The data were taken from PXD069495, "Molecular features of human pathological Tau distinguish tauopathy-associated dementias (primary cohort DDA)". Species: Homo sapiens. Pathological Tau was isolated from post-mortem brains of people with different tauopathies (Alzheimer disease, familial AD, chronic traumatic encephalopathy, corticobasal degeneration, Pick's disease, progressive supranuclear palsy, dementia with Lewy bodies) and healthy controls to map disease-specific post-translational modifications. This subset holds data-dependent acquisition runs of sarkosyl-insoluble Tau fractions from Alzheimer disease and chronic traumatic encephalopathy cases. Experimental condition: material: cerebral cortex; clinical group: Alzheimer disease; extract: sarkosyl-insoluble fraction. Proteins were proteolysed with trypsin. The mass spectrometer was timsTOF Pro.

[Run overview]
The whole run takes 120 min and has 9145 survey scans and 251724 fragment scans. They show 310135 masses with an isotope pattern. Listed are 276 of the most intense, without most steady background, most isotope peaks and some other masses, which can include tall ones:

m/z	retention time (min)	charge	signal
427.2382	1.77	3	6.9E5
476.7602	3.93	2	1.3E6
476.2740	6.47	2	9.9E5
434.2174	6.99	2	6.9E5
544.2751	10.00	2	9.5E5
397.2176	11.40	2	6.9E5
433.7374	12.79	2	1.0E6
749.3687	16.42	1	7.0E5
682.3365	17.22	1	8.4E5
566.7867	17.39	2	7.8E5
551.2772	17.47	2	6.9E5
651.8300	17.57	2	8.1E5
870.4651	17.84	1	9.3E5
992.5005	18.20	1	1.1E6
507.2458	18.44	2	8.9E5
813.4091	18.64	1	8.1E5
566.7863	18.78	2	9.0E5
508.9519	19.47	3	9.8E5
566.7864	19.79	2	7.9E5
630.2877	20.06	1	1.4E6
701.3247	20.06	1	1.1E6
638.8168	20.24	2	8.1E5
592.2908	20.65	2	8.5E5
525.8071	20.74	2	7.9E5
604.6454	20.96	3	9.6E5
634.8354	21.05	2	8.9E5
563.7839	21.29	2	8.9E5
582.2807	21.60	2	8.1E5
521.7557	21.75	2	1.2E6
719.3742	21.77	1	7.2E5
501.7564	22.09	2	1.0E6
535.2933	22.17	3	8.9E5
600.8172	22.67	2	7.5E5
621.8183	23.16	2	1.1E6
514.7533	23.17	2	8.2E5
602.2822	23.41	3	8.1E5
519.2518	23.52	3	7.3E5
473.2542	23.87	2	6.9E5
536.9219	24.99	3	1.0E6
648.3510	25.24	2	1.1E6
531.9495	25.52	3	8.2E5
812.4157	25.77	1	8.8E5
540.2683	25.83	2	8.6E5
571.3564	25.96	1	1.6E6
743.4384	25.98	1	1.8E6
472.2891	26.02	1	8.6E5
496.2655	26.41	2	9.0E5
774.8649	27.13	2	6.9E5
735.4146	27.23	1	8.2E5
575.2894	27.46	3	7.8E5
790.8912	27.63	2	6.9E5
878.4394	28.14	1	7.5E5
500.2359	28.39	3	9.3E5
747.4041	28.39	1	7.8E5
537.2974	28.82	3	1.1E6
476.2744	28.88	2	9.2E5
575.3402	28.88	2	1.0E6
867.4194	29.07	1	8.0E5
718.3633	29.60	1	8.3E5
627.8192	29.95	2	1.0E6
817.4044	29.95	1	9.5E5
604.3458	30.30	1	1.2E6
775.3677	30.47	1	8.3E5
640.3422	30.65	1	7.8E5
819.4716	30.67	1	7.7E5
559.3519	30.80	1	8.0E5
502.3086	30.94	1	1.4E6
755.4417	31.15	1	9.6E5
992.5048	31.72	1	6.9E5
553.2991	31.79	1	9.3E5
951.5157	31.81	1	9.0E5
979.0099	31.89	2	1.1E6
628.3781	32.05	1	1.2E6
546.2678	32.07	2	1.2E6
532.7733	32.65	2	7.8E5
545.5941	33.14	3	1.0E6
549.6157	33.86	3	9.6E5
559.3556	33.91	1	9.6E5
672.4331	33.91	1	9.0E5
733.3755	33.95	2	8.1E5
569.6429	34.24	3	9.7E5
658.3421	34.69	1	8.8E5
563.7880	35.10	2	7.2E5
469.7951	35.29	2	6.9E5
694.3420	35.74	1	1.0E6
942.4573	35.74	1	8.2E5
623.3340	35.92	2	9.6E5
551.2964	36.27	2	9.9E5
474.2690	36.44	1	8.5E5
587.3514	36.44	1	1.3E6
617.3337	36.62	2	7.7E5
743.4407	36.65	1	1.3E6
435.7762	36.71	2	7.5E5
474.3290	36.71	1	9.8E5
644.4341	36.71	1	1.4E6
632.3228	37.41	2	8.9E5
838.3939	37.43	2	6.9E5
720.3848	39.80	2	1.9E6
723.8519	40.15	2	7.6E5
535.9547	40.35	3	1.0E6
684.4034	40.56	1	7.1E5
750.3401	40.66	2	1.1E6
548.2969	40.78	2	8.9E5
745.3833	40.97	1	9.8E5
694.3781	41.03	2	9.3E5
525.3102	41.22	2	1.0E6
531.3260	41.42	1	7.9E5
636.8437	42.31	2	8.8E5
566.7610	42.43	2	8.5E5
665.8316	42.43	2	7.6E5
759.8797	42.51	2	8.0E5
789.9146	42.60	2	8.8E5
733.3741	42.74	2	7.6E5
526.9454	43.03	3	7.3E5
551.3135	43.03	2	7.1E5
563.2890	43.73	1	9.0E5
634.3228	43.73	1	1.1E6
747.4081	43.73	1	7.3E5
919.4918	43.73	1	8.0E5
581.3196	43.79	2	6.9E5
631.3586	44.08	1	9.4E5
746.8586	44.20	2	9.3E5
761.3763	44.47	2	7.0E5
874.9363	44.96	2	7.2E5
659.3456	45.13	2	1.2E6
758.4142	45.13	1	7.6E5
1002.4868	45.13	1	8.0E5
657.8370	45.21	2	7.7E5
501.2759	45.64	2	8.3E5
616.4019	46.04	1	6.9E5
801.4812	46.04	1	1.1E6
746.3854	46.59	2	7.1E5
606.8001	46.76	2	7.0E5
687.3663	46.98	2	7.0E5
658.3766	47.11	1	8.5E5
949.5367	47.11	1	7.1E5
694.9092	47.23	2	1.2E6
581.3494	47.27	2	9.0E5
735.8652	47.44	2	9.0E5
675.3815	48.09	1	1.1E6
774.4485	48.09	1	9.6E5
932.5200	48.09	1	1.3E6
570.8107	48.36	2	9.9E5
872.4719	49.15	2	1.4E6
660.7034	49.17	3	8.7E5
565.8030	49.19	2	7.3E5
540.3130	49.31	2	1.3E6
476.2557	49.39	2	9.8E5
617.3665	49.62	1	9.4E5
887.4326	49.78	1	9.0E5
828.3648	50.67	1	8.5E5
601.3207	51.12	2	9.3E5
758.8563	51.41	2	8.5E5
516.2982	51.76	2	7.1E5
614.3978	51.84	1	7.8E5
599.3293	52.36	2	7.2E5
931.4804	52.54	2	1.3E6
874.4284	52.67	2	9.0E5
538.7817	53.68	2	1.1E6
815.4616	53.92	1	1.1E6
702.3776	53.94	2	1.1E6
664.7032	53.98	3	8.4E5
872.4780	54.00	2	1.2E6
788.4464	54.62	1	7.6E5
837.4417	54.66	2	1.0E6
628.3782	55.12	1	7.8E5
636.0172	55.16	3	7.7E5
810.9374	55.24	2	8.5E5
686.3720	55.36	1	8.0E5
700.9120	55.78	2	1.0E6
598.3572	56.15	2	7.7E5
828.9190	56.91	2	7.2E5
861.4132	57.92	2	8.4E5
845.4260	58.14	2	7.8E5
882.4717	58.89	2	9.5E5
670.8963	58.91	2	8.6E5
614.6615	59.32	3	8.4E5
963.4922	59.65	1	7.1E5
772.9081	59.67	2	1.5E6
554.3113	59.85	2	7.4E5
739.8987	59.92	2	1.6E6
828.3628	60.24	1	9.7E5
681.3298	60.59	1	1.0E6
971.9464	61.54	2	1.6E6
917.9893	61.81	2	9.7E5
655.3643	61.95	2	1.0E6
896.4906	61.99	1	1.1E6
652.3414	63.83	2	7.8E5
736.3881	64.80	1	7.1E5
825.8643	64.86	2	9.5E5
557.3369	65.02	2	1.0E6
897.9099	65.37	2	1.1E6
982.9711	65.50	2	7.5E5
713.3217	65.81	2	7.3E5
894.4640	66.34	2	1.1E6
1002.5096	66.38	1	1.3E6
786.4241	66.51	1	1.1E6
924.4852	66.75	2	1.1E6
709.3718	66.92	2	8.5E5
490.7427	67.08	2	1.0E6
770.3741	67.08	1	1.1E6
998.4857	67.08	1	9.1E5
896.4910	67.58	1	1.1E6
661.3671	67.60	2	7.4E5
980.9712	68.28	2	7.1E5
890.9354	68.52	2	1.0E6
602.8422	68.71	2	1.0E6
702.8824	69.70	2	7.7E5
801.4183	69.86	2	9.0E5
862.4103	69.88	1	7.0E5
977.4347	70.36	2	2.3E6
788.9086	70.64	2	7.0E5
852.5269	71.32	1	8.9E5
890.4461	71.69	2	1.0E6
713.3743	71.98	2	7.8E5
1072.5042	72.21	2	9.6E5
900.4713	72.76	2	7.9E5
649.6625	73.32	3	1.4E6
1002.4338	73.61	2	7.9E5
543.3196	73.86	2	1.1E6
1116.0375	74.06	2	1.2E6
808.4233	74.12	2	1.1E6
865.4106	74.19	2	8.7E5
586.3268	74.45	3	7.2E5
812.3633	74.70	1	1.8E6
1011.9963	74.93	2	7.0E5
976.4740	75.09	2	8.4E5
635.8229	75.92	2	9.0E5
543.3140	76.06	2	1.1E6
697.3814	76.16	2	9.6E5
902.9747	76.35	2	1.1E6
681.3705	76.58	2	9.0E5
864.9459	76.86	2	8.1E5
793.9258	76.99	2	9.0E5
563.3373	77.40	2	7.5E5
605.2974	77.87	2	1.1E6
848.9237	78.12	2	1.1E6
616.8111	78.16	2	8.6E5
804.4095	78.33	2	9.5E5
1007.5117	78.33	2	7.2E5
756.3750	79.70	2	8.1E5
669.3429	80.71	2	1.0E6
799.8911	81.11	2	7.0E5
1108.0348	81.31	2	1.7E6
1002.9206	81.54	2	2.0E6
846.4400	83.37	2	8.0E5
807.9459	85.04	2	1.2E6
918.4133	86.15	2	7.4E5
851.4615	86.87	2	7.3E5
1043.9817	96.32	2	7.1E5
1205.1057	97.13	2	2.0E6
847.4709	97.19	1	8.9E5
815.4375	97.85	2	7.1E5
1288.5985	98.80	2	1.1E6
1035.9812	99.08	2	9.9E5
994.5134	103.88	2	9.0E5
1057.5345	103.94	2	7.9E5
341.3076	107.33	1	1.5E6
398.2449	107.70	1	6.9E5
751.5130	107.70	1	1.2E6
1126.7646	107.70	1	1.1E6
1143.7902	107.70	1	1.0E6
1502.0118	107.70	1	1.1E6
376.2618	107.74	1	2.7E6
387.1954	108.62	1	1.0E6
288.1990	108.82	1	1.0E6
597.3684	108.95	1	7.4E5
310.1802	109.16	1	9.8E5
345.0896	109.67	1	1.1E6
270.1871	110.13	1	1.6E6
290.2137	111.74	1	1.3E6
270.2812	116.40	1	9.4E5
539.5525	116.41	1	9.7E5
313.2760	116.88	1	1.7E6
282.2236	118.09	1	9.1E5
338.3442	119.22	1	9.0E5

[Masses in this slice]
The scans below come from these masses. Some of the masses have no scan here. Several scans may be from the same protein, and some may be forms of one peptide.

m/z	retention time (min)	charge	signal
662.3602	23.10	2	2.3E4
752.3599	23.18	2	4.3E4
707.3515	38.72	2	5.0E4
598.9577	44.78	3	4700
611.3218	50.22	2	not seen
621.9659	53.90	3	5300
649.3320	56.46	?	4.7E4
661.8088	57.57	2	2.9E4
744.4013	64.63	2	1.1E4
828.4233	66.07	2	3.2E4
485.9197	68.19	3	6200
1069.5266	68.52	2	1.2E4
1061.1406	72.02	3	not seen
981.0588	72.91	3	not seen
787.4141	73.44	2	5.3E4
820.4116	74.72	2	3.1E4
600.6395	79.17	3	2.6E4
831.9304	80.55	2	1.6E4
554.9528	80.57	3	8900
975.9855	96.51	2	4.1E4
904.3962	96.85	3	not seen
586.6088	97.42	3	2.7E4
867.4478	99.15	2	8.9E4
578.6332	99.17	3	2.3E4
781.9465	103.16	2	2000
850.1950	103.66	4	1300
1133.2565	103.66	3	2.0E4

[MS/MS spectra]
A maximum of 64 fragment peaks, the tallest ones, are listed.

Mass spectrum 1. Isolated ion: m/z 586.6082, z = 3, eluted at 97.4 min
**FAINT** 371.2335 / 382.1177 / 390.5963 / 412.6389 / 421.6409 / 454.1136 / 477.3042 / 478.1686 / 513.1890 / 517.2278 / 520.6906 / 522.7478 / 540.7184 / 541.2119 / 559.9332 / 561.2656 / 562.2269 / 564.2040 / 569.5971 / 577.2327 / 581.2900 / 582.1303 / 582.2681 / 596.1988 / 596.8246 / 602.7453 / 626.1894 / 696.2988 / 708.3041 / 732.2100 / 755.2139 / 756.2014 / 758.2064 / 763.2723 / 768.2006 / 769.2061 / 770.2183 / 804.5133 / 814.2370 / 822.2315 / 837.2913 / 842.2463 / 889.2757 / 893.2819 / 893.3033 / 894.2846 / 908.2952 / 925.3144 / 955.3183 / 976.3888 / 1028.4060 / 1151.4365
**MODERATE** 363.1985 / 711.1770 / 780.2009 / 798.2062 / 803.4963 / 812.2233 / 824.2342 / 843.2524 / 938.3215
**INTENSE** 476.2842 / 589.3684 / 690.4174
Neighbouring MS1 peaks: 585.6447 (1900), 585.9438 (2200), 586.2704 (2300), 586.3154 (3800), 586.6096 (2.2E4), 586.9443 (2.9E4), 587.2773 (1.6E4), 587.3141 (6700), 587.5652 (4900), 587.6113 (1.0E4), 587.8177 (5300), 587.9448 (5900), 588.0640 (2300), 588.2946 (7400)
Possible sequences: {"GLGTDEESILTLLTSR and an iron(III) ion in place of three protons (+52.911 Da), position not fixed by the fragments": "40%", "something unlisted": "60%"}
Labelled peaks: y3+ (363.1985); y4+ (476.2842); y5+ (589.3684); y6+ (690.4174); b7+ (755.2139); y7+ (803.4963); b8-H2O+ (824.2342); b8+ (842.2463); b9+ (955.3183); b11-H2O+ (1151.4365)

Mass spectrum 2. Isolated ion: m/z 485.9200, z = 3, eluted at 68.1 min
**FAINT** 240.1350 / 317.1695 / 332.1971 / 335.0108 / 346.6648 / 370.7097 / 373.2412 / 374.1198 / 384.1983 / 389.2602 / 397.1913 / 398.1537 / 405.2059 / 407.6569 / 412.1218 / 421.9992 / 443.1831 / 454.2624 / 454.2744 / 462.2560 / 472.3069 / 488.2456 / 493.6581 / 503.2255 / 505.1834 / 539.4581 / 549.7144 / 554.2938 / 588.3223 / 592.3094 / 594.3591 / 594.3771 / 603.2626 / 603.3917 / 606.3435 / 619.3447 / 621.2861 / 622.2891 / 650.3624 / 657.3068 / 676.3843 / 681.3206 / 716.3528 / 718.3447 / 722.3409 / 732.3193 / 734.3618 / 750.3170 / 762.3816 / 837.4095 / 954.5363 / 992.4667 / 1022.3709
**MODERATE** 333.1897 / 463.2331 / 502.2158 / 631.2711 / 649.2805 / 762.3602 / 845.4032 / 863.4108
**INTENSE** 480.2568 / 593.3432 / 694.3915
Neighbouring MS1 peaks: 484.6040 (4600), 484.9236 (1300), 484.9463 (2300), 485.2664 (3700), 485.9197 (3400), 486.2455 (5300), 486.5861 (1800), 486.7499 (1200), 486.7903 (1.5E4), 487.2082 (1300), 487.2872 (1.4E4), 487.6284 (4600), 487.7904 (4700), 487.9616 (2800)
Possible sequences: {"DEEKFITIFGTR": "99%"}
Labelled peaks: y3+ (333.1897); b3+ (374.1198); y4-NH3+ (463.2331); y4+ (480.2568); b4+ (502.2158); y5+ (593.3432); y10++ (606.3435); a5+ (621.2861); b5-H2O+ (631.2711); b5+ (649.2805); y6-H2O+ (676.3843); y6+ (694.3915); b6+ (762.3602); b7-H2O+ (845.4032); b7+ (863.4108); y8+ (954.5363)

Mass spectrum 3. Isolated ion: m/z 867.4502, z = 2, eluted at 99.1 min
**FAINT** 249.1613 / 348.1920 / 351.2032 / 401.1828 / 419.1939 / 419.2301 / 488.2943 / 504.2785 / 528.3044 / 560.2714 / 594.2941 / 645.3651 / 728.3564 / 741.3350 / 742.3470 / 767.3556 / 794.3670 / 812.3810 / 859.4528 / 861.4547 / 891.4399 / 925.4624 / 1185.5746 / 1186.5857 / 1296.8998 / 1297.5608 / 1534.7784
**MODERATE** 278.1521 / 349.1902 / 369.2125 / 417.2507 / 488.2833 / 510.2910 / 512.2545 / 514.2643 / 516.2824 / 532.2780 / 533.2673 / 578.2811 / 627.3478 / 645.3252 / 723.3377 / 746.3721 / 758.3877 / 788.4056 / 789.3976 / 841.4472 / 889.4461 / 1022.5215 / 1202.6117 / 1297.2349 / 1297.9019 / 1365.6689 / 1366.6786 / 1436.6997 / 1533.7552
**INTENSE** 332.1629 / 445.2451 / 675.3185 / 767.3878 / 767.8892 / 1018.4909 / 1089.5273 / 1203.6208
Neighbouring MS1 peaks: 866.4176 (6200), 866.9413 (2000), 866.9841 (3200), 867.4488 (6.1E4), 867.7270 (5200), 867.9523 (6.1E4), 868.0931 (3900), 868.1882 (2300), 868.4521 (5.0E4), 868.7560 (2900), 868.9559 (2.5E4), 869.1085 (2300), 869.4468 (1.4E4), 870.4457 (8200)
Possible sequences: {"SIPAYLAETLYYAMK": "99%"}
Labelled peaks: y2+ (278.1521); y3-NH3+ (332.1629); internal AYL (348.1920); y3+ (349.1902); b4-H2O+ (351.2032); b4+ (369.2125); internal AYLA (419.2301); internal IPAY (445.2451); a5+ (504.2785); y4+ (512.2545); b5-H2O+ (514.2643); internal PAYLA (516.2824); b5+ (532.2780); b6-H2O+ (627.3478); internal PAYLAE (645.3252); b6+ (645.3651); y5+ (675.3185); y13-H2O++ (758.3877); y13++ (767.3878); y13++ M+1 (767.8892); y6+ (788.4056); y7+ (889.4461); y8+ (1018.4909); y9+ (1089.5273); y10-NH3+ (1185.5746); y10-NH3+ M+1 (1186.5857); y10+ (1202.6117); y10+ M+1 (1203.6208); y11+ (1365.6689); y11+ M+1 (1366.6786); y12+ (1436.6997); y13+ (1533.7552)

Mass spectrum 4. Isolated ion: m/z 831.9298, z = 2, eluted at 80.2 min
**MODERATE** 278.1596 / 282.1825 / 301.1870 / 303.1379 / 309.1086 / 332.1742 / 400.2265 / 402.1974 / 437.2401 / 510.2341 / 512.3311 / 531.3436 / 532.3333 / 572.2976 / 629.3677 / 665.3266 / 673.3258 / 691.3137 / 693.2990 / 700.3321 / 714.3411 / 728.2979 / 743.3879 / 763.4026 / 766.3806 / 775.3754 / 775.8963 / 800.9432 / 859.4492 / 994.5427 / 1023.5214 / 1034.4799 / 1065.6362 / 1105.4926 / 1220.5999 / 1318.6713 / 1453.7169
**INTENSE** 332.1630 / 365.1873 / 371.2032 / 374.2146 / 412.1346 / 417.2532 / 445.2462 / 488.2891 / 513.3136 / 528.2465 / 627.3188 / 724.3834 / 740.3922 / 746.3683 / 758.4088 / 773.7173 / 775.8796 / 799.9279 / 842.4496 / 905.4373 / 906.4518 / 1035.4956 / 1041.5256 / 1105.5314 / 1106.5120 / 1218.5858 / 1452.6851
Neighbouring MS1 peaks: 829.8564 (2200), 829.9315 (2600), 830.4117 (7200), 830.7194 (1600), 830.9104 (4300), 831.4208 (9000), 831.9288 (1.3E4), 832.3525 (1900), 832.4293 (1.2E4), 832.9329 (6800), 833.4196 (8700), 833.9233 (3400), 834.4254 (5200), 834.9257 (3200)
Possible sequences: {"IPAYLAETLYYAM(ox)K": "99%"}
Labelled peaks: b3+ (282.1825); y3-CH4SO+ (301.1870); y3+ (365.1873); b4+ (445.2462); y4-H2O+ (510.2341); y4+ (528.2465); b6+ (629.3677); y5+ (691.3137); b7-H2O+ (740.3922); y13-CH4SO++ (743.3879); b7+ (758.4088); y13-H2O++ (766.3806); y13++ (775.3754); precursor-CH4SO++ (799.9279); b8+ (859.4492); y7+ (905.4373); y8+ (1034.4799); y9-CH4SO+ (1041.5256); y9+ (1105.5314); y10+ (1218.5858); y12+ (1452.6851)

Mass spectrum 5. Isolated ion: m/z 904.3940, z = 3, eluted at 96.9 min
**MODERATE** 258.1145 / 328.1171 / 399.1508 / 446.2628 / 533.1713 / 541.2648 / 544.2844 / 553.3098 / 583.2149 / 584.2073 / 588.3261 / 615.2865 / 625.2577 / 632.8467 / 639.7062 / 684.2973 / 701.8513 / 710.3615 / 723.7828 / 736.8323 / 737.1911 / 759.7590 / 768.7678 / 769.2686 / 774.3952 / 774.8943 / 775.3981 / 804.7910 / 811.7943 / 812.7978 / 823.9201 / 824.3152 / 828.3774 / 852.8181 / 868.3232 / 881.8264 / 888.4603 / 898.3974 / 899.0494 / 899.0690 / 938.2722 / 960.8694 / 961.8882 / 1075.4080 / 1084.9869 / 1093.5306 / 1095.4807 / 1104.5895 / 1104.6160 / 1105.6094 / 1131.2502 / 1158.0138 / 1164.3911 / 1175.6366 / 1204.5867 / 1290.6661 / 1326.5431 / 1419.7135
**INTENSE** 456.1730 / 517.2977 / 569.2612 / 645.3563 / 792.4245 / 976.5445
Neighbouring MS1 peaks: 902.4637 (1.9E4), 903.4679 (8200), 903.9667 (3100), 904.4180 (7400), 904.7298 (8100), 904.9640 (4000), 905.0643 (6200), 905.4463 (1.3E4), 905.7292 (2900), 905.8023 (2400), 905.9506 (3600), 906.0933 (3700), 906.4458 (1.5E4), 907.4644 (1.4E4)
Possible sequences: {"DPDAGIDEAQVEQDAQALFQAGELK with an iron(III) ion in place of three protons (+52.911 Da); the site is not settled": "90%"}
Labelled peaks: b3+ (328.1171); b4+ (399.1508); y4+ (446.2628); b5+ (456.1730); y5+ (517.2977); a6+ (541.2648); y10-NH3++ (544.2844); b6+ (569.2612); y11++ (588.3261); y6+ (645.3563); b7+ (737.1911); y14++ (774.3952); y14++ M+1 (774.8943); y7-NH3+ (775.3981); y7+ (792.4245); y15++ (823.9201); precursor-H2O+++ (898.3974); y9+ (976.5445); y10+ (1104.6160); b11+ (1164.3911); y11+ (1175.6366); y12+ (1290.6661)

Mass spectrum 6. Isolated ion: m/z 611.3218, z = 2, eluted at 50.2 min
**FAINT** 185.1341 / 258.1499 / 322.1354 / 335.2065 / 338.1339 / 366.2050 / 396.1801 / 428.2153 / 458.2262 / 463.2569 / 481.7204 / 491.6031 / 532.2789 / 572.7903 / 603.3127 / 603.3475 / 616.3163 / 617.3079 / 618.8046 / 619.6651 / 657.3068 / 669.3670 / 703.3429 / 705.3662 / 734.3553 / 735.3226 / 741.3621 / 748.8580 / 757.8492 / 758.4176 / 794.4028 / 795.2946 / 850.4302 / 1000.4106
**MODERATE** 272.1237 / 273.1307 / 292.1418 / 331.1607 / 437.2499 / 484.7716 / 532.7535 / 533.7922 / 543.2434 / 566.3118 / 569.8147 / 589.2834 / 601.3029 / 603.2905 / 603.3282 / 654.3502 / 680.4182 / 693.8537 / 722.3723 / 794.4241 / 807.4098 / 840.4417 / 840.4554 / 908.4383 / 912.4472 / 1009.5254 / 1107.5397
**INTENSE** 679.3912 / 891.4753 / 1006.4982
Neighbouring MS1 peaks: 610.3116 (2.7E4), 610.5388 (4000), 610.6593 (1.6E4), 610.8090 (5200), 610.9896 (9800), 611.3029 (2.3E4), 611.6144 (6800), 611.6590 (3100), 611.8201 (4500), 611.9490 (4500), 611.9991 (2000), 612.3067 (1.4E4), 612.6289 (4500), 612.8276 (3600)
Possible sequences: {"SKDPDILFMR": "99%"}
Labelled peaks: b5++ (272.1237); b3+ (331.1607); b4+ (428.2153); b5+ (543.2434); y4+ (566.3118); y5+ (679.3912); y6+ (794.4241); y7+ (891.4753); y8+ (1006.4982)

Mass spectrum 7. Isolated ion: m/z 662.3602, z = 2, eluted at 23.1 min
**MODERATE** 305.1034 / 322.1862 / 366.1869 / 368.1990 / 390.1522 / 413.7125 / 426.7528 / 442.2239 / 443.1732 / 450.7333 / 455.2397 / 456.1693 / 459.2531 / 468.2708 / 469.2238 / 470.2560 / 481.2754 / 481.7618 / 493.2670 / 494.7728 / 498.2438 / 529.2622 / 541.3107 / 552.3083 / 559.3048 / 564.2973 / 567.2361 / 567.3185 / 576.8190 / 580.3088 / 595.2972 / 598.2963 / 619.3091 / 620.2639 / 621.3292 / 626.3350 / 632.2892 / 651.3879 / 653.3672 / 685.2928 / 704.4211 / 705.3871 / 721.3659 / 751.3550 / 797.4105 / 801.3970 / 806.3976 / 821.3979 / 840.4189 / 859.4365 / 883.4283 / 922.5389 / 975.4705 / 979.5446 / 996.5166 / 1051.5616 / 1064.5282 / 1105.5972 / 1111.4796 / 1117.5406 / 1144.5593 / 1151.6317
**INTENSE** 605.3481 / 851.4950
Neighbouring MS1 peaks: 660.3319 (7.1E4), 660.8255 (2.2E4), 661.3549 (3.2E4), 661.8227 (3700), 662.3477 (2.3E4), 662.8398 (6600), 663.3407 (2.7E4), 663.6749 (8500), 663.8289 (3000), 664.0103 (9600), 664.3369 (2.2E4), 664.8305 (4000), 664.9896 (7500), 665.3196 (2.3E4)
Possible sequences: {"ATATQFVHHALK": "99%"}
Labelled peaks: internal HAL (322.1862); y8-NH3++ (481.7618); y10-H2O++ (567.3185); b11-H2O++ (580.3088); y5+ (605.3481); y6+ (704.4211); y7+ (851.4950); b9-H2O+ (975.4705); y8+ (979.5446); b10+ (1064.5282); y10+ (1151.6317)

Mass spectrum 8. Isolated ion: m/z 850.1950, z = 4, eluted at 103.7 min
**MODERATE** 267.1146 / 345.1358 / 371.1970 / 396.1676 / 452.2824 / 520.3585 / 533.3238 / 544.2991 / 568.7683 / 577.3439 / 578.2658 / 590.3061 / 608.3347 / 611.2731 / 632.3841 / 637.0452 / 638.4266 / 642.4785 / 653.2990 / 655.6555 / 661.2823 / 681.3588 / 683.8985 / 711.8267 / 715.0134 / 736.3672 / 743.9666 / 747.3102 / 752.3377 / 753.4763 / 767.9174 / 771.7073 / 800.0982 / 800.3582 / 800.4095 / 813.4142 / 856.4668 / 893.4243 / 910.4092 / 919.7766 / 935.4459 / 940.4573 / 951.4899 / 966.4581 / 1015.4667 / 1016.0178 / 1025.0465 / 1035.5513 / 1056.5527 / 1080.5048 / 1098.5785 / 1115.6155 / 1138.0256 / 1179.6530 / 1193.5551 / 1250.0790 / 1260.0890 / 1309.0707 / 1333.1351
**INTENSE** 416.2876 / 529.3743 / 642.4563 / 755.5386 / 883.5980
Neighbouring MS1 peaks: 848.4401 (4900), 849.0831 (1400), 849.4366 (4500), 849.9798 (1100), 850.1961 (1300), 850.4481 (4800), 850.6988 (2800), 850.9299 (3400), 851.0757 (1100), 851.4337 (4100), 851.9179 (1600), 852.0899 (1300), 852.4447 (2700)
Possible sequences: {"YMTISGFQIEETIDRETSGNLEQLLLAVVK": "90%"}
Labelled peaks: a2+ (267.1146); y4+ (416.2876); y5+ (529.3743); b5-H2O+ (578.2658); y6+ (642.4563); b6+ (653.2990); y13-NH3++ (683.8985); y7+ (755.5386); b7+ (800.3582); y8+ (883.5980); b8-H2O+ (910.4092); b21++ (1193.5551)

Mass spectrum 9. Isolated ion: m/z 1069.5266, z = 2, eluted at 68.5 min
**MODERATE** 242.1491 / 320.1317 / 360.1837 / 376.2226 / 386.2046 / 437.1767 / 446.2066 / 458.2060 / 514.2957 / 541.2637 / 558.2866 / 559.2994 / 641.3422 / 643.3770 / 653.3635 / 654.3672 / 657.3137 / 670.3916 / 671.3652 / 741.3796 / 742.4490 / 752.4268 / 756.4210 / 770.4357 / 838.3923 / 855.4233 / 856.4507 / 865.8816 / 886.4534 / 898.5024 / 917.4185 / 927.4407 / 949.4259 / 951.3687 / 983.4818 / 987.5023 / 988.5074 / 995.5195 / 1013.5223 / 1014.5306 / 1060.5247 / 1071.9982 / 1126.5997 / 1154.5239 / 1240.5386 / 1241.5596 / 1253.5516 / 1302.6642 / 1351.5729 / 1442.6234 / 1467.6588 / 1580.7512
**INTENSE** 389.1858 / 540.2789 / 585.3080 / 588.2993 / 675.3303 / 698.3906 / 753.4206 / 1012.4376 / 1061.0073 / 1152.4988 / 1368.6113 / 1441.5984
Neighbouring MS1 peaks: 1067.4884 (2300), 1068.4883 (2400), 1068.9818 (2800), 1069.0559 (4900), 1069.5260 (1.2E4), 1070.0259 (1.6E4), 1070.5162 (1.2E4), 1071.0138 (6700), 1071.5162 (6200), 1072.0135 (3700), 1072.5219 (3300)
Possible sequences: {"TAIGNTLVQDIC(pam)YSPDTQK": "99%"}
Labelled peaks: y3+ (376.2226); internal IGNT (386.2046); b6-H2O+ (540.2789); b6-NH3+ (541.2637); b6+ (558.2866); y5+ (588.2993); a7+ (643.3770); b7-H2O+ (653.3635); y6-H2O+ (657.3137); b7+ (671.3652); y6+ (675.3303); a8+ (742.4490); b8-H2O+ (752.4268); b8-NH3+ (753.4206); b8+ (770.4357); y7+ (838.3923); b9+ (898.5024); y17++ (983.4818); b10-H2O+ (995.5195); y8+ (1012.4376); b10+ (1013.5223); b10+ M+1 (1014.5306); precursor-H2O++ (1060.5247); precursor-NH3++ (1061.0073); b11+ (1126.5997); y10+ (1240.5386); y11-NH3+ (1351.5729); y11+ (1368.6113); y12+ (1467.6588); y13+ (1580.7512)
Probably co-isolated: LQM(ox)PVLGMTPADDFC(pam)QGTK/2 at m/z 1070.00, with b2+ (242.1491); b3+ (389.1858); b5+ (585.3080); b6+ (698.3906); b8+ (886.4534); b9+ (987.5023); y10+ (1152.4988); y11+ (1253.5516); y13+ (1441.5984)

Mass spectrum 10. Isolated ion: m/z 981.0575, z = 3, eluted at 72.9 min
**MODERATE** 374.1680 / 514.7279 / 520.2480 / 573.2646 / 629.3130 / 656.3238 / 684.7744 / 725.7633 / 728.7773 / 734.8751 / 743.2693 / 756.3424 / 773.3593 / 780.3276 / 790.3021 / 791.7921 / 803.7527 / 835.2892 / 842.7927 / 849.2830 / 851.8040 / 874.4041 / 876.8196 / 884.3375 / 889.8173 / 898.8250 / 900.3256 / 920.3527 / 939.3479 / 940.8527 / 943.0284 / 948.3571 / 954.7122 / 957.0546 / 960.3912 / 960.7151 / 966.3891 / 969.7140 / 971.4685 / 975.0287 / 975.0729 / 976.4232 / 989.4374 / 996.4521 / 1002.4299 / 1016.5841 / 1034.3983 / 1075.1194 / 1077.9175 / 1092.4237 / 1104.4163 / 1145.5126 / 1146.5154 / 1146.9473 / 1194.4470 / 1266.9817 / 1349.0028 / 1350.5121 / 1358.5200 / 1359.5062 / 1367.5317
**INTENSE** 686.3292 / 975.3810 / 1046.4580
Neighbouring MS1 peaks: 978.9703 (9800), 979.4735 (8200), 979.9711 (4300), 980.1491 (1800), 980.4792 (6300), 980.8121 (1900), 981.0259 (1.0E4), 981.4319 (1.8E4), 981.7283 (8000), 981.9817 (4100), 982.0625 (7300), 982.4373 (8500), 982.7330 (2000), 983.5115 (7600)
Possible sequences: {"QVYEEEYGSSLEDDVVGDTSGYYQR, carrying an iron(III) ion in place of three protons (+52.911 Da) at an undetermined site": "40%", "something unlisted": "60%"}
Labelled peaks: b3-NH3+ (374.1680); y9-H2O++ (514.7279); b4+ (520.2480); y10++ (573.2646); y4+ (629.3130); y5+ (686.3292); y6-NH3+ (756.3424); y6+ (773.3593); y7+ (874.4041); y15-NH3++ (876.8196); y16-NH3++ (920.3527); precursor-NH3+++ (975.3810); y8+ (989.4374); y9+ (1046.4580); y10+ (1145.5126); y20++ (1146.9473); y22-H2O++ (1266.9817); y23-NH3++ (1349.0028)

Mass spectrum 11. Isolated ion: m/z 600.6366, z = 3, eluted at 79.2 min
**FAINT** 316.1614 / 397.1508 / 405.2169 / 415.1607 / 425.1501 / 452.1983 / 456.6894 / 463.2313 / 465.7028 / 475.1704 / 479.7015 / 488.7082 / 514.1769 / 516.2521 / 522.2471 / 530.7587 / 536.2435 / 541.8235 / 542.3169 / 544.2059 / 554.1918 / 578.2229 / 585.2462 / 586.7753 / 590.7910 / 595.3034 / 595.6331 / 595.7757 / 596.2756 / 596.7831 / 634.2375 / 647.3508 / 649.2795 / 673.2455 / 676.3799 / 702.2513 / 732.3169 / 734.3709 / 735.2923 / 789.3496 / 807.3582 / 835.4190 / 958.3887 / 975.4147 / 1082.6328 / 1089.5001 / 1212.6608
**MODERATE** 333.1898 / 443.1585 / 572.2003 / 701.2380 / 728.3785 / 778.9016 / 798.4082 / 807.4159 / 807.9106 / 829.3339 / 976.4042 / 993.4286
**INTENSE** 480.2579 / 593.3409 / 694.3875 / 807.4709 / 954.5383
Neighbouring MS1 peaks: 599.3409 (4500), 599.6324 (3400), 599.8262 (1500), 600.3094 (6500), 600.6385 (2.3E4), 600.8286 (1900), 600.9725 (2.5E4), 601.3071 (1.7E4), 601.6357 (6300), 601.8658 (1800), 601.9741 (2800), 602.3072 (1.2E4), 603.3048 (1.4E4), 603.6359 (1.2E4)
Relative to scan 2, the neutral mass is about 344.15 Da heavier. The peaks in common include that scan's y3+, y4+, y5+, y6+ and y8+. Moved by the same mass: that scan's b5+ to 993.4286 (b8+ here).
Possible sequences: {"WGTDEEKFITIFGTR": "99%"}
Labelled peaks: y3-NH3+ (316.1614); y3+ (333.1898); y4-NH3+ (463.2313); internal TDEE (475.1704); y4+ (480.2579); b8-NH3++ (488.7082); y9++ (541.8235); y5+ (593.3409); b10-NH3++ (595.7757); b10-NH3++ M+1 (596.2756); y6-H2O+ (676.3799); y6+ (694.3875); y12++ (728.3785); b12++ (734.3709); y13++ (778.9016); y14-H2O++ (798.4082); y14++ (807.4159); y7+ (807.4709); y14++ M+1 (807.9106); b7-NH3+ (829.3339); y8+ (954.5383); b8-H2O+ (975.4147); b8-NH3+ (976.4042); b8+ (993.4286); y9+ (1082.6328); b9-NH3+ (1089.5001)

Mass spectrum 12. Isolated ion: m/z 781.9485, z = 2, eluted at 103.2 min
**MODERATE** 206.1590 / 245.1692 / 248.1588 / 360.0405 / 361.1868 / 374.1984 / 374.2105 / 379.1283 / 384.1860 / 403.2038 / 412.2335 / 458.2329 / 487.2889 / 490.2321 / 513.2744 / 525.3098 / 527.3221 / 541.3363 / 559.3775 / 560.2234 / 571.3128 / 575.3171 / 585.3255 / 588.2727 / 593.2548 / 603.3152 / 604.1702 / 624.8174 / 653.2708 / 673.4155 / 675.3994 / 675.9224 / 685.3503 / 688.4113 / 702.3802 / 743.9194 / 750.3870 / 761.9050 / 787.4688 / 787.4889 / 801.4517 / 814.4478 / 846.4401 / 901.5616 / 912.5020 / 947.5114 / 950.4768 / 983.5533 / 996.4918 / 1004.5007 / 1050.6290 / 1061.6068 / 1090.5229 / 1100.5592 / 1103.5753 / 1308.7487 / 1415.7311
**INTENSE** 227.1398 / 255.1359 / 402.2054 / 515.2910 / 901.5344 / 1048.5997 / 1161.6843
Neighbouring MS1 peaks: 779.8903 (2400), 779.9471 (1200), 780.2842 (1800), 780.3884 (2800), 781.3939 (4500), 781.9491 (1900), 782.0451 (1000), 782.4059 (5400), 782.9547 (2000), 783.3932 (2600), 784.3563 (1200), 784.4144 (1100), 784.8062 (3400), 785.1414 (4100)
Possible sequences: {"(+26)-EVFLFNDLLVVTK": "90%"}
Labelled peaks: a2+ (227.1398); y2+ (248.1588); b2+ (255.1359); a3+ (374.2105); b3-H2O+ (384.1860); b3+ (402.2054); a4+ (487.2889); b4+ (515.2910); y5+ (559.3775); y7+ (787.4889); y8+ (901.5344); b8+ (1004.5007); y9+ (1048.5997); b9-NH3+ (1100.5592); y10+ (1161.6843); y11+ (1308.7487)

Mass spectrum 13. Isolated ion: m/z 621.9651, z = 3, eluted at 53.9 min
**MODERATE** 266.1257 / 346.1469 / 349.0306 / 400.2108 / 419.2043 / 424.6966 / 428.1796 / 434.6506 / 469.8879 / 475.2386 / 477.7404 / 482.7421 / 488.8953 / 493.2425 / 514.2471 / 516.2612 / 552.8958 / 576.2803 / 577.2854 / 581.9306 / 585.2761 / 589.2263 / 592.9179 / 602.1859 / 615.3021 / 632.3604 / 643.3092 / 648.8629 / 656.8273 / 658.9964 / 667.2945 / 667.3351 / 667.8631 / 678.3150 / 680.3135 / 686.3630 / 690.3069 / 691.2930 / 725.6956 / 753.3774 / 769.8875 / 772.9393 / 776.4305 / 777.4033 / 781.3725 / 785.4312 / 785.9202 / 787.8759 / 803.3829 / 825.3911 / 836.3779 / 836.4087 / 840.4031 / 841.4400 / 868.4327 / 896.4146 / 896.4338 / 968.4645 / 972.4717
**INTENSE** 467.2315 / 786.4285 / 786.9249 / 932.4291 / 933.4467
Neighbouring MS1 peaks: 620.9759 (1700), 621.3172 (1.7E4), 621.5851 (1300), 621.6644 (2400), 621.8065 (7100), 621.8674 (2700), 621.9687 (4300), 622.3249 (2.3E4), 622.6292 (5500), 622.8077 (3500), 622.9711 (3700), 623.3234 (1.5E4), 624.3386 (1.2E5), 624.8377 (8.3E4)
Possible sequences: {"LHPTDNFAQSSC(pam)FGLR": "90%"}
Labelled peaks: y10-NH3++ (585.2761); b6+ (678.3150); y6+ (753.3774); b7+ (825.3911); b15-H2O++ (836.3779); y7+ (840.4031); a8+ (868.4327); b8+ (896.4338); y8+ (968.4645)

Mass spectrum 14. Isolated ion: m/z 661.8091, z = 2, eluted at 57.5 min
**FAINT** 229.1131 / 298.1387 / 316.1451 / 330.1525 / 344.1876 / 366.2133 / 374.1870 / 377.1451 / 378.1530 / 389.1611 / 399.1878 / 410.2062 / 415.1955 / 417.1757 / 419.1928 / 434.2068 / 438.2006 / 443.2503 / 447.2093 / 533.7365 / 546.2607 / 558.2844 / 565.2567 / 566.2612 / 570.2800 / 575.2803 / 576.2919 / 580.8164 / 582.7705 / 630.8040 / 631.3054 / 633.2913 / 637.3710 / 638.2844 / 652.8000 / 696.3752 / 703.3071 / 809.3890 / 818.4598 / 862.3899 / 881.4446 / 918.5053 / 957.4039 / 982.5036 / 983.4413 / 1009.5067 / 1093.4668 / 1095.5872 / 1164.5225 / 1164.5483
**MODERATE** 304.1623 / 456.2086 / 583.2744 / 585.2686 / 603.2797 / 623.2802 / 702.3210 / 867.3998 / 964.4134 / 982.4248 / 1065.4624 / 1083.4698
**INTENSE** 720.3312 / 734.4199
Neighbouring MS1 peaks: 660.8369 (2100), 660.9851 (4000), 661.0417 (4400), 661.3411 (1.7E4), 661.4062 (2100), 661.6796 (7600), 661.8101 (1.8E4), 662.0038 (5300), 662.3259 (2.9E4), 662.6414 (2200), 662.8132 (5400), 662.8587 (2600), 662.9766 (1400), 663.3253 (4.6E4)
Possible sequences: unidentified

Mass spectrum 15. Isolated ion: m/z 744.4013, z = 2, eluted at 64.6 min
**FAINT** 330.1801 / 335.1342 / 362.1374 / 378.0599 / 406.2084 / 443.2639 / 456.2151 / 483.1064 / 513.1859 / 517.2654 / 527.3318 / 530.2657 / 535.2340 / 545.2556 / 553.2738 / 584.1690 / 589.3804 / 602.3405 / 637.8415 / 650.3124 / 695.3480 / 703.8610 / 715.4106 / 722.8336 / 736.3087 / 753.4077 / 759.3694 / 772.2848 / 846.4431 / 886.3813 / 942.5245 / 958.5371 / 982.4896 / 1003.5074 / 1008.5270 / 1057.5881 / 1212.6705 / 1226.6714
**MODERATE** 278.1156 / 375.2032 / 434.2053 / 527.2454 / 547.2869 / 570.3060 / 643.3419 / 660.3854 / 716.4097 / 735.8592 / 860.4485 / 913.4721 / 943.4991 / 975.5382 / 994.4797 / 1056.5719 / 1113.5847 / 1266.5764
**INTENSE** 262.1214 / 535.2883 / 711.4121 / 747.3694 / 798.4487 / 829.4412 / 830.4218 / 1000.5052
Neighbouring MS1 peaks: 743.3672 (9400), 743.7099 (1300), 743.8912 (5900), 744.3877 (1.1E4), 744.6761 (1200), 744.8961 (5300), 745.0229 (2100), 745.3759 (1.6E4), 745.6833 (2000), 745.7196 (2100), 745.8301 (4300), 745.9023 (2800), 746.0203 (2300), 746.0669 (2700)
Possible sequences: {"FNIISDSPSPIAAR": "99%"}
Labelled peaks: b2+ (262.1214); b3+ (375.2032); y5+ (527.3318); y7+ (711.4121); b7-H2O+ (759.3694); y8+ (798.4487); y9+ (913.4721); y10-H2O+ (982.4896); y10+ (1000.5052); y11+ (1113.5847); y12+ (1226.6714)

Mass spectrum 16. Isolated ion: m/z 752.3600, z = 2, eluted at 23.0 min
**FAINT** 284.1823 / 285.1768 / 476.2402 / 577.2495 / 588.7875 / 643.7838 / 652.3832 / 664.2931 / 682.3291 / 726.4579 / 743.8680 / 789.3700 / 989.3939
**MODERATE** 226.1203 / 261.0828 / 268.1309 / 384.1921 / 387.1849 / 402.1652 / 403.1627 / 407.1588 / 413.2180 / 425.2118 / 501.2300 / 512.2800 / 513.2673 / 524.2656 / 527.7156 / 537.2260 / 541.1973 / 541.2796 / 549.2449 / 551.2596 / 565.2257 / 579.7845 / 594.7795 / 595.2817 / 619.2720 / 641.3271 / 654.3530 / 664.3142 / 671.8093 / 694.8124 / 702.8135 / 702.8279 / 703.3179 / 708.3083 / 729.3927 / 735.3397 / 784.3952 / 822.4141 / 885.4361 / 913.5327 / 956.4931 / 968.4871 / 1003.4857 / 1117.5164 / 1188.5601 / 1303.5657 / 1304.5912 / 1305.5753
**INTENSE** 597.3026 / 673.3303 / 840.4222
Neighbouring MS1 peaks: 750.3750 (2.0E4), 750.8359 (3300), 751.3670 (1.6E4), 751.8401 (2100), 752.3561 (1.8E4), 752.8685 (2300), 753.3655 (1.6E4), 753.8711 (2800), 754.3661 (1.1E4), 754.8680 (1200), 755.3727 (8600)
Possible sequences: {"VTDANYGELQEHK": "99%"}
Labelled peaks: b4+ (387.1849); y3+ (413.2180); b5+ (501.2300); y4+ (541.2796); y10++ (594.7795); y10++ M+1 (595.2817); y11-NH3++ (643.7838); y5+ (654.3530); b6+ (664.2931); y12++ (702.8279); b7-H2O+ (703.3179); y7-H2O+ (822.4141); y7+ (840.4222); y8+ (1003.4857); y9+ (1117.5164); y10+ (1188.5601); y11+ (1303.5657)

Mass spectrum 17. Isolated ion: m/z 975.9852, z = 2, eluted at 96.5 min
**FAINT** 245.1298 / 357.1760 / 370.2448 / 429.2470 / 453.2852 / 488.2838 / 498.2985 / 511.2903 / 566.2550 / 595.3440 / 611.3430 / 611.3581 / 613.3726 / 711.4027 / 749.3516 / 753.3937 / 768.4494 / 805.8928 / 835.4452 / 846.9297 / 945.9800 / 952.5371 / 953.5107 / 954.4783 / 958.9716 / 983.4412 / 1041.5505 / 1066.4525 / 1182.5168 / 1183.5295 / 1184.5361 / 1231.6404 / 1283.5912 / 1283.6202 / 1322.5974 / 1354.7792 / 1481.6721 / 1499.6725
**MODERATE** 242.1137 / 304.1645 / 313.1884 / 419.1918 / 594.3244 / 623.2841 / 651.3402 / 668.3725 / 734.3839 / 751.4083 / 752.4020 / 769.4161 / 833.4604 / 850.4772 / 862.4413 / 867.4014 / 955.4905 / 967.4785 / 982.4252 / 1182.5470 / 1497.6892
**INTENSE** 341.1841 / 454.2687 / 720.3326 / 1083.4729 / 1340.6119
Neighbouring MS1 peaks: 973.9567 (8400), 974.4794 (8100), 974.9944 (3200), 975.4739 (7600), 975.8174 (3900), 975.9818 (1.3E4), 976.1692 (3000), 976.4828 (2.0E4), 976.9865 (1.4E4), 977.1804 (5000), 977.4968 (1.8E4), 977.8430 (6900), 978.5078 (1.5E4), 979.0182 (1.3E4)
Possible sequences: {"(carb)-AQVLRGTVTDFPGFDER": "90%"}
Labelled peaks: internal FP (245.1298); y2+ (304.1645); y3+ (419.1918); y4+ (566.2550); b5-NH3+ (594.3244); b5+ (611.3581); y5+ (623.2841); b6+ (668.3725); y6+ (720.3326); b7-H2O+ (751.4083); b7-NH3+ (752.4020); b7+ (769.4161); b8-H2O+ (850.4772); y7+ (867.4014); b9-NH3+ (952.5371); precursor-NH3++ (967.4785); y8+ (982.4252); y9-NH3+ (1066.4525); y9+ (1083.4729); y10+ (1182.5470); b11+ (1231.6404); y11+ (1283.5912); y12-H2O+ (1322.5974); y12+ (1340.6119)

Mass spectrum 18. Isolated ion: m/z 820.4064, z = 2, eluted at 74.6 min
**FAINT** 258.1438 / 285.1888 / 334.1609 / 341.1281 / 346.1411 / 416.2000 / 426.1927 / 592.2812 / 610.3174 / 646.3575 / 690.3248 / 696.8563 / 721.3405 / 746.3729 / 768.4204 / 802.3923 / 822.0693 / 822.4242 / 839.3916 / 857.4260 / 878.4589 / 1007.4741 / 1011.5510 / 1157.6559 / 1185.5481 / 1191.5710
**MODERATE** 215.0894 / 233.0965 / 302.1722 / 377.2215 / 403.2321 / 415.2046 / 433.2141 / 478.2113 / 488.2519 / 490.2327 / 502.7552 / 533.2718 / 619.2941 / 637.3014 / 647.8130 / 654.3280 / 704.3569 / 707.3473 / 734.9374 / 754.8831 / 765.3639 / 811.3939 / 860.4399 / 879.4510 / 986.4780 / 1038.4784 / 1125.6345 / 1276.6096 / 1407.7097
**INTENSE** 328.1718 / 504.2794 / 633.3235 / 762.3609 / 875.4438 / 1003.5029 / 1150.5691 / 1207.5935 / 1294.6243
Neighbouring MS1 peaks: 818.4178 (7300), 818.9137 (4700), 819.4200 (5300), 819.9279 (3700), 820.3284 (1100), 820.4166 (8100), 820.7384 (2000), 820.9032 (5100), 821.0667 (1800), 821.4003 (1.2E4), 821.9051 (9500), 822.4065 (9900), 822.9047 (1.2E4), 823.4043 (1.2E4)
Possible sequences: {"MTISGFQIEETIDR": "99%"}
Labelled peaks: b2+ (233.0965); internal ISG (258.1438); internal TIS (302.1722); b3-H2O+ (328.1718); y3+ (403.2321); b4-H2O+ (415.2046); b4+ (433.2141); b5+ (490.2327); y4+ (504.2794); b6-H2O+ (619.2941); y5+ (633.3235); b6+ (637.3014); y11++ (647.8130); y12++ (704.3569); y13-NH3++ (746.3729); y13++ (754.8831); y6+ (762.3609); b7+ (765.3639); precursor-H2O++ (811.3939); y7-H2O+ (857.4260); b8-H2O+ (860.4399); y7+ (875.4438); b8+ (878.4589); y8-NH3+ (986.4780); y8+ (1003.5029); b9+ (1007.4741); y9+ (1150.5691); y10+ (1207.5935); y11-H2O+ (1276.6096); y11+ (1294.6243); y12+ (1407.7097)

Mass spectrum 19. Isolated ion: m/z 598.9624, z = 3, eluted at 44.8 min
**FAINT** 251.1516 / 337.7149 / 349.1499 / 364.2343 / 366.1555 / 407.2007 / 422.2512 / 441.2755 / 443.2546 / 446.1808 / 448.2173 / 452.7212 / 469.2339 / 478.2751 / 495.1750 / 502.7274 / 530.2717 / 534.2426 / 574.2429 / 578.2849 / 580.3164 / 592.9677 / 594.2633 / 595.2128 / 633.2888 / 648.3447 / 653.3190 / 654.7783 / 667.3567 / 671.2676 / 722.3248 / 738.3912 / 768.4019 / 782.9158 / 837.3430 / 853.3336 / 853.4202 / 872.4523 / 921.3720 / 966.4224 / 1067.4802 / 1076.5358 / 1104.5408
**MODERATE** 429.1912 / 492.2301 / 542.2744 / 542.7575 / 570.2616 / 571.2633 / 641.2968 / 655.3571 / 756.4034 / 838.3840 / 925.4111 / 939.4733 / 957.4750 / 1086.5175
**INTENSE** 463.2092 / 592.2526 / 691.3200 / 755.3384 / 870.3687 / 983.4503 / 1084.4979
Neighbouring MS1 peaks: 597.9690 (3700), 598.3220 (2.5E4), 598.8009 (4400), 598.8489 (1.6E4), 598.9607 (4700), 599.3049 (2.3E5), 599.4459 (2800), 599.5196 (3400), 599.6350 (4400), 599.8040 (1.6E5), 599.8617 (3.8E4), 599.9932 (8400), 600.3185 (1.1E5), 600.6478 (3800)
Possible sequences: {"YQHLITNSFVEC(pam)NR": "99%"}
Labelled peaks: internal HL (251.1516); internal NSF (349.1499); internal HLI (364.2343); b3+ (429.1912); y3-NH3+ (446.1808); internal NSFV (448.2173); y3+ (463.2092); b4+ (542.2744); y4-H2O+ (574.2429); y4+ (592.2526); b5+ (655.3571); y5+ (691.3200); b6-H2O+ (738.3912); b6+ (756.4034); y6+ (838.3840); b7-NH3+ (853.4202); y7+ (925.4111); b8-H2O+ (939.4733); b8+ (957.4750); b9+ (1104.5408)

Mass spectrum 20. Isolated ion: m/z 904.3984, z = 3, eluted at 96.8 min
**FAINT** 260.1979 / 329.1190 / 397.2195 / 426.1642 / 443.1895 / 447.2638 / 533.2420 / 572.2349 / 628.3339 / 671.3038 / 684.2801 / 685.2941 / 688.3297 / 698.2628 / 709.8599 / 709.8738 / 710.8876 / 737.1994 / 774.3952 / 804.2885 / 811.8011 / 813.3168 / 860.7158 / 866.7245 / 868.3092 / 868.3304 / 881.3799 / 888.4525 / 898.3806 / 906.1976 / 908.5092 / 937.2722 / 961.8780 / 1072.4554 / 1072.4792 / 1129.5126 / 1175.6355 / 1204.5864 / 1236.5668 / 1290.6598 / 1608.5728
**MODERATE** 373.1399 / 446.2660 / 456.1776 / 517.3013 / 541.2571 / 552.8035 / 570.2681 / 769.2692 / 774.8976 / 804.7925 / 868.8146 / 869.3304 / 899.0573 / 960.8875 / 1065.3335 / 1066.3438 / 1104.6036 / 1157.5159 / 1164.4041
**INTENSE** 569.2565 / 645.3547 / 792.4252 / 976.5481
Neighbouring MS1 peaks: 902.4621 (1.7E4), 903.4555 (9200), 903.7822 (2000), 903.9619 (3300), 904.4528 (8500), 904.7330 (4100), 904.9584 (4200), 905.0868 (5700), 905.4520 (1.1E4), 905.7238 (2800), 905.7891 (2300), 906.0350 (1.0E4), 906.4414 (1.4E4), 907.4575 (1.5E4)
Same precursor as scan 5 and at about the same time. Recurring here: scan 5's y5+, y6+, y7+, y9+, y10+, y11+, y12+ and y14++.
Possible sequences: {"DPDAGIDEAQVEQDAQALFQAGELK with an iron(III) ion in place of three protons (+52.911 Da) (unlocalised)": "90%"}
Labelled peaks: y2+ (260.1979); internal QDAQ (443.1895); y4+ (446.2660); b5+ (456.1776); y5+ (517.3013); y10++ (552.8035); b6+ (569.2565); y6-NH3+ (628.3339); y6+ (645.3547); y13++ (709.8738); b7+ (737.1994); y14++ (774.3952); y7+ (792.4252); precursor-H2O+++ (898.3806); b9+ (937.2722); y9+ (976.5481); b10+ (1065.3335); b10+ M+1 (1066.3438); y10+ (1104.6036); b11+ (1164.4041); y11+ (1175.6355); y12+ (1290.6598)

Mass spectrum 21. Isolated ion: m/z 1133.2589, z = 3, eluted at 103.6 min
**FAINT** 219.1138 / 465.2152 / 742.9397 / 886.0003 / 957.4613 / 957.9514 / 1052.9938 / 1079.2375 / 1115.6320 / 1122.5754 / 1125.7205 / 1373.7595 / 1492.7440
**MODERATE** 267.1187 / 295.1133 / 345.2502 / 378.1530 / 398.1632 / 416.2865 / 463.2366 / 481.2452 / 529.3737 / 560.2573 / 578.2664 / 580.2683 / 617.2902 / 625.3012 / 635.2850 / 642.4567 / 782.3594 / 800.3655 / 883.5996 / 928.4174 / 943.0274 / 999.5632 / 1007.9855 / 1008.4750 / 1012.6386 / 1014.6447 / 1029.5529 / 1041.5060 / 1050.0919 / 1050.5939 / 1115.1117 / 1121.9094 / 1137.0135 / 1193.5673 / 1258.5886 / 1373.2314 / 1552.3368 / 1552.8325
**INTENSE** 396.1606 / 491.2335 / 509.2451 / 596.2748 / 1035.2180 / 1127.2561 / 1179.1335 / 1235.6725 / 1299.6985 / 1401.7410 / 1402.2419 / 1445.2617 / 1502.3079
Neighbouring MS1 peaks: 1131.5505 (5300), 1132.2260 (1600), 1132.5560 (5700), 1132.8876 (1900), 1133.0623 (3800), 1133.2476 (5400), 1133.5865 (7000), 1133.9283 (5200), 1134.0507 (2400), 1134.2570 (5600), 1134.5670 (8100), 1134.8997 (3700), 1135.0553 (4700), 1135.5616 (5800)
The same neutral mass as scan 8, in a different charge state and at about the same time. Recurring here: that scan's b7+, b21++, y4+, y5+, y6+ and y8+.
Possible sequences: {"YMTISGFQIEETIDRETSGNLEQLLLAVVK": "99%"}
Labelled peaks: a2+ (267.1187); b2+ (295.1133); y3+ (345.2502); b3-H2O+ (378.1530); b3+ (396.1606); y4+ (416.2865); a4+ (481.2452); b4-H2O+ (491.2335); b4+ (509.2451); y5+ (529.3737); b5-H2O+ (578.2664); b5+ (596.2748); b6-H2O+ (635.2850); y6+ (642.4567); y14++ (742.9397); b7-H2O+ (782.3594); b7+ (800.3655); y8+ (883.5996); b8+ (928.4174); y17++ (943.0274); b16++ (957.4613); y18++ (999.5632); b17++ (1007.9855); y9+ (1012.6386); y28+++ (1035.2180); b9+ (1041.5060); y19++ (1050.0919); y19++ M+1 (1050.5939); y10+ (1125.7205); precursor-H2O+++ (1127.2561); b20++ (1137.0135); y21++ (1179.1335); b21++ (1193.5673); y22++ (1235.6725); y23++ (1299.6985); y24++ (1373.2314); y25++ (1401.7410); y25++ M+1 (1402.2419); y26++ (1445.2617); y28++ (1552.3368); y28++ M+1 (1552.8325)

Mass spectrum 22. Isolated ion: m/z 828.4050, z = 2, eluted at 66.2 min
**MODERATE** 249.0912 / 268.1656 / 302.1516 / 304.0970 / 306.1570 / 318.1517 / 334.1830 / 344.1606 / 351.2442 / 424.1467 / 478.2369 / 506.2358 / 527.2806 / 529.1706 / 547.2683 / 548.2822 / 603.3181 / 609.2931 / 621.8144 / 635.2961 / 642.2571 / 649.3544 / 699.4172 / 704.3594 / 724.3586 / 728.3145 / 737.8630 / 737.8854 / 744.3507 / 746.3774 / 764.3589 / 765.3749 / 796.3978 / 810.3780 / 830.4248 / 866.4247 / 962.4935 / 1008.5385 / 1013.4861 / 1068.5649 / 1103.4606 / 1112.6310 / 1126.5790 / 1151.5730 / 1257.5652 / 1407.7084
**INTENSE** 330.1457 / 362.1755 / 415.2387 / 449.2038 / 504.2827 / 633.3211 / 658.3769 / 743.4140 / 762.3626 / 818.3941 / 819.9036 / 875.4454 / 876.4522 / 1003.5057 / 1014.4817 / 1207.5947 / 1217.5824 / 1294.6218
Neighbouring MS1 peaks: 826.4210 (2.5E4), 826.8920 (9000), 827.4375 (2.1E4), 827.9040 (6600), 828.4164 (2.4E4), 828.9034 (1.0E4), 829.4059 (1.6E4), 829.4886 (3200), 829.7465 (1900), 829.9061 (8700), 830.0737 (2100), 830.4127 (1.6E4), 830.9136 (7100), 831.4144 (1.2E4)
Compared with scan 18, the neutral mass is about 16.00 Da heavier. Recurring here: scan 18's y5+, y6+, y7+, y8+, y10+, y11+, y12+ and y12++. Shifted by that mass: scan 18's b2+ to 249.0912, b4+ to 449.2038, b5+ to 506.2358.
Possible sequences: {"M(ox)TISGFQIEETIDR": "99%"}
Labelled peaks: b2+ (249.0912); a3+ (334.1830); b3-H2O+ (344.1606); b3+ (362.1755); b4+ (449.2038); a5+ (478.2369); y4+ (504.2827); b5+ (506.2358); y5+ (633.3211); y12++ (704.3594); y6-H2O+ (744.3507); y13-NH3++ (746.3774); y6+ (762.3626); precursor-CH4SO++ (796.3978); y7+ (875.4454); y7+ M+1 (876.4522); y8+ (1003.5057); y10+ (1207.5947); y11+ (1294.6218); y12+ (1407.7084)

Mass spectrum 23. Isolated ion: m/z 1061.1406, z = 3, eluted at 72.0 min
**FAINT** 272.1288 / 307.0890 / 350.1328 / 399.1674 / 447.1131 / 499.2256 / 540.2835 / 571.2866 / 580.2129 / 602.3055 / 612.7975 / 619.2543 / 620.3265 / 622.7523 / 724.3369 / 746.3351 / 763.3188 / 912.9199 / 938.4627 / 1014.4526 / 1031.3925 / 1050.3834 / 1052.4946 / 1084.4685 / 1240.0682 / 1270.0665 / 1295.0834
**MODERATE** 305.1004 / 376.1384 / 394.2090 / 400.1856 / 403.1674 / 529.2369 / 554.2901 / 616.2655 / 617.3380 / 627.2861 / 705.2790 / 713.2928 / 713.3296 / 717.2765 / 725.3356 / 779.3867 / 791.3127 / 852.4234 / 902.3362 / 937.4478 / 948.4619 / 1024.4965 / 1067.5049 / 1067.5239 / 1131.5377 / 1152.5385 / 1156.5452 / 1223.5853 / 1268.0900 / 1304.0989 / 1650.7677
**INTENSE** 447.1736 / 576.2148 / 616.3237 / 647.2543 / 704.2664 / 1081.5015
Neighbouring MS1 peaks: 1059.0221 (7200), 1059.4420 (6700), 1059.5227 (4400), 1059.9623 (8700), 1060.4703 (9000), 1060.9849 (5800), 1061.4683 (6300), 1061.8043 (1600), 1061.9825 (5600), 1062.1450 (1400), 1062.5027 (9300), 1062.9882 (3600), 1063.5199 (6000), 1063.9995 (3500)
Possible sequences: {"(ac)-MMAAEAGSEEGGPVTAGAGGGGAAAGSSAYPAVC(pam)R": "90%"}
Labelled peaks: b2+ (305.1004); b3+ (376.1384); internal MAAE (403.1674); b4+ (447.1736); b5+ (576.2148); y5+ (616.3237); a6+ (619.2543); b6+ (647.2543); b7+ (704.2664); y16-H2O++ (724.3369); y6+ (779.3867); b8+ (791.3127); b9-H2O+ (902.3362); y8+ (937.4478); y9+ (1024.4965); b10-H2O+ (1031.3925); y10+ (1081.5015); y26++ (1131.5377); y11+ (1152.5385); y12+ (1223.5853); y29++ (1268.0900); y30-NH3++ (1295.0834); y19+ (1650.7677)

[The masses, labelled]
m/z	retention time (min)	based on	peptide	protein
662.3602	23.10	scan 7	ATATQFVHHALK	RASA1
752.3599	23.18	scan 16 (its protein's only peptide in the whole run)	VTDANYGELQEHK	VSTM2A (rests on one peptide)
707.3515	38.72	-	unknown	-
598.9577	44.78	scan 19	YQHLITNSFVEC(pam)NR	ARIH1
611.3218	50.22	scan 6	SKDPDILFMR	RASA1
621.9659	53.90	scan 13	LHPTDNFAQSSC(pam)FGLR	PBLD
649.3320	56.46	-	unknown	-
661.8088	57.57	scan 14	unknown	-
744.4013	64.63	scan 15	FNIISDSPSPIAAR	RASA1
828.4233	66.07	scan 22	M(ox)TISGFQIEETIDR	ANXA5
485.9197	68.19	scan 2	DEEKFITIFGTR	ANXA5
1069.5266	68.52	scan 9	TAIGNTLVQDIC(pam)YSPDTQK	PBLD
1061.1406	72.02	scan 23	(ac)-MMAAEAGSEEGGPVTAGAGGGGAAAGSSAYPAVC(pam)R	RASA1
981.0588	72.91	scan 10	QVYEEEYGSSLEDDVVGDTSGYYQR plus an iron(III) ion in place of three protons (+52.911 Da), site not determined (only a guess)	ANXA5, if the peptide is right
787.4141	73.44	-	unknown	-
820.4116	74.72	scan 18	MTISGFQIEETIDR	ANXA5
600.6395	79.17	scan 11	WGTDEEKFITIFGTR	ANXA5
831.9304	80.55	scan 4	IPAYLAETLYYAM(ox)K	ANXA5
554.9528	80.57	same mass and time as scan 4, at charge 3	IPAYLAETLYYAM(ox)K	ANXA5
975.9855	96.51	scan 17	(carb)-AQVLRGTVTDFPGFDER	ANXA5
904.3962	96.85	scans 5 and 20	DPDAGIDEAQVEQDAQALFQAGELK + an iron(III) ion in place of three protons (+52.911 Da) (site open)	ANXA5
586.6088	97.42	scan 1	GLGTDEESILTLLTSR with an iron(III) ion in place of three protons (+52.911 Da); the site is not settled (only a guess)	ANXA5, if the peptide is right
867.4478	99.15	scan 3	SIPAYLAETLYYAMK	ANXA5
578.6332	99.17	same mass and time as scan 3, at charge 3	SIPAYLAETLYYAMK	ANXA5
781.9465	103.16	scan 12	(+26)-EVFLFNDLLVVTK	IQSEC2
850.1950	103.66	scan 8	YMTISGFQIEETIDRETSGNLEQLLLAVVK	ANXA5
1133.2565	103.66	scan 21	YMTISGFQIEETIDRETSGNLEQLLLAVVK	ANXA5

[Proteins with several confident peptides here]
- Scans 2, 3, 4, 5, 8, 11, 17, 18, 20, 21 and 22: 8 peptides of Annexin A5 (ANXA5, P08758). These scans cover residues 2-18, 162-201, 213-242 and 246-260 of its 320 residues. Scans 1 and 10 may belong here too.
- Scans 6, 7, 15 and 23: 4 peptides of Ras GTPase-activating protein 1 (RASA1, P20936). These scans cover residues 1-35, 665-674, 804-815 and 915-928 of its 1047 residues.
- Scans 9 and 13: 2 peptides of Phenazine biosynthesis-like domain-containing protein (PBLD, P30039). These scans cover residues 53-68 and 142-160 of its 288 residues.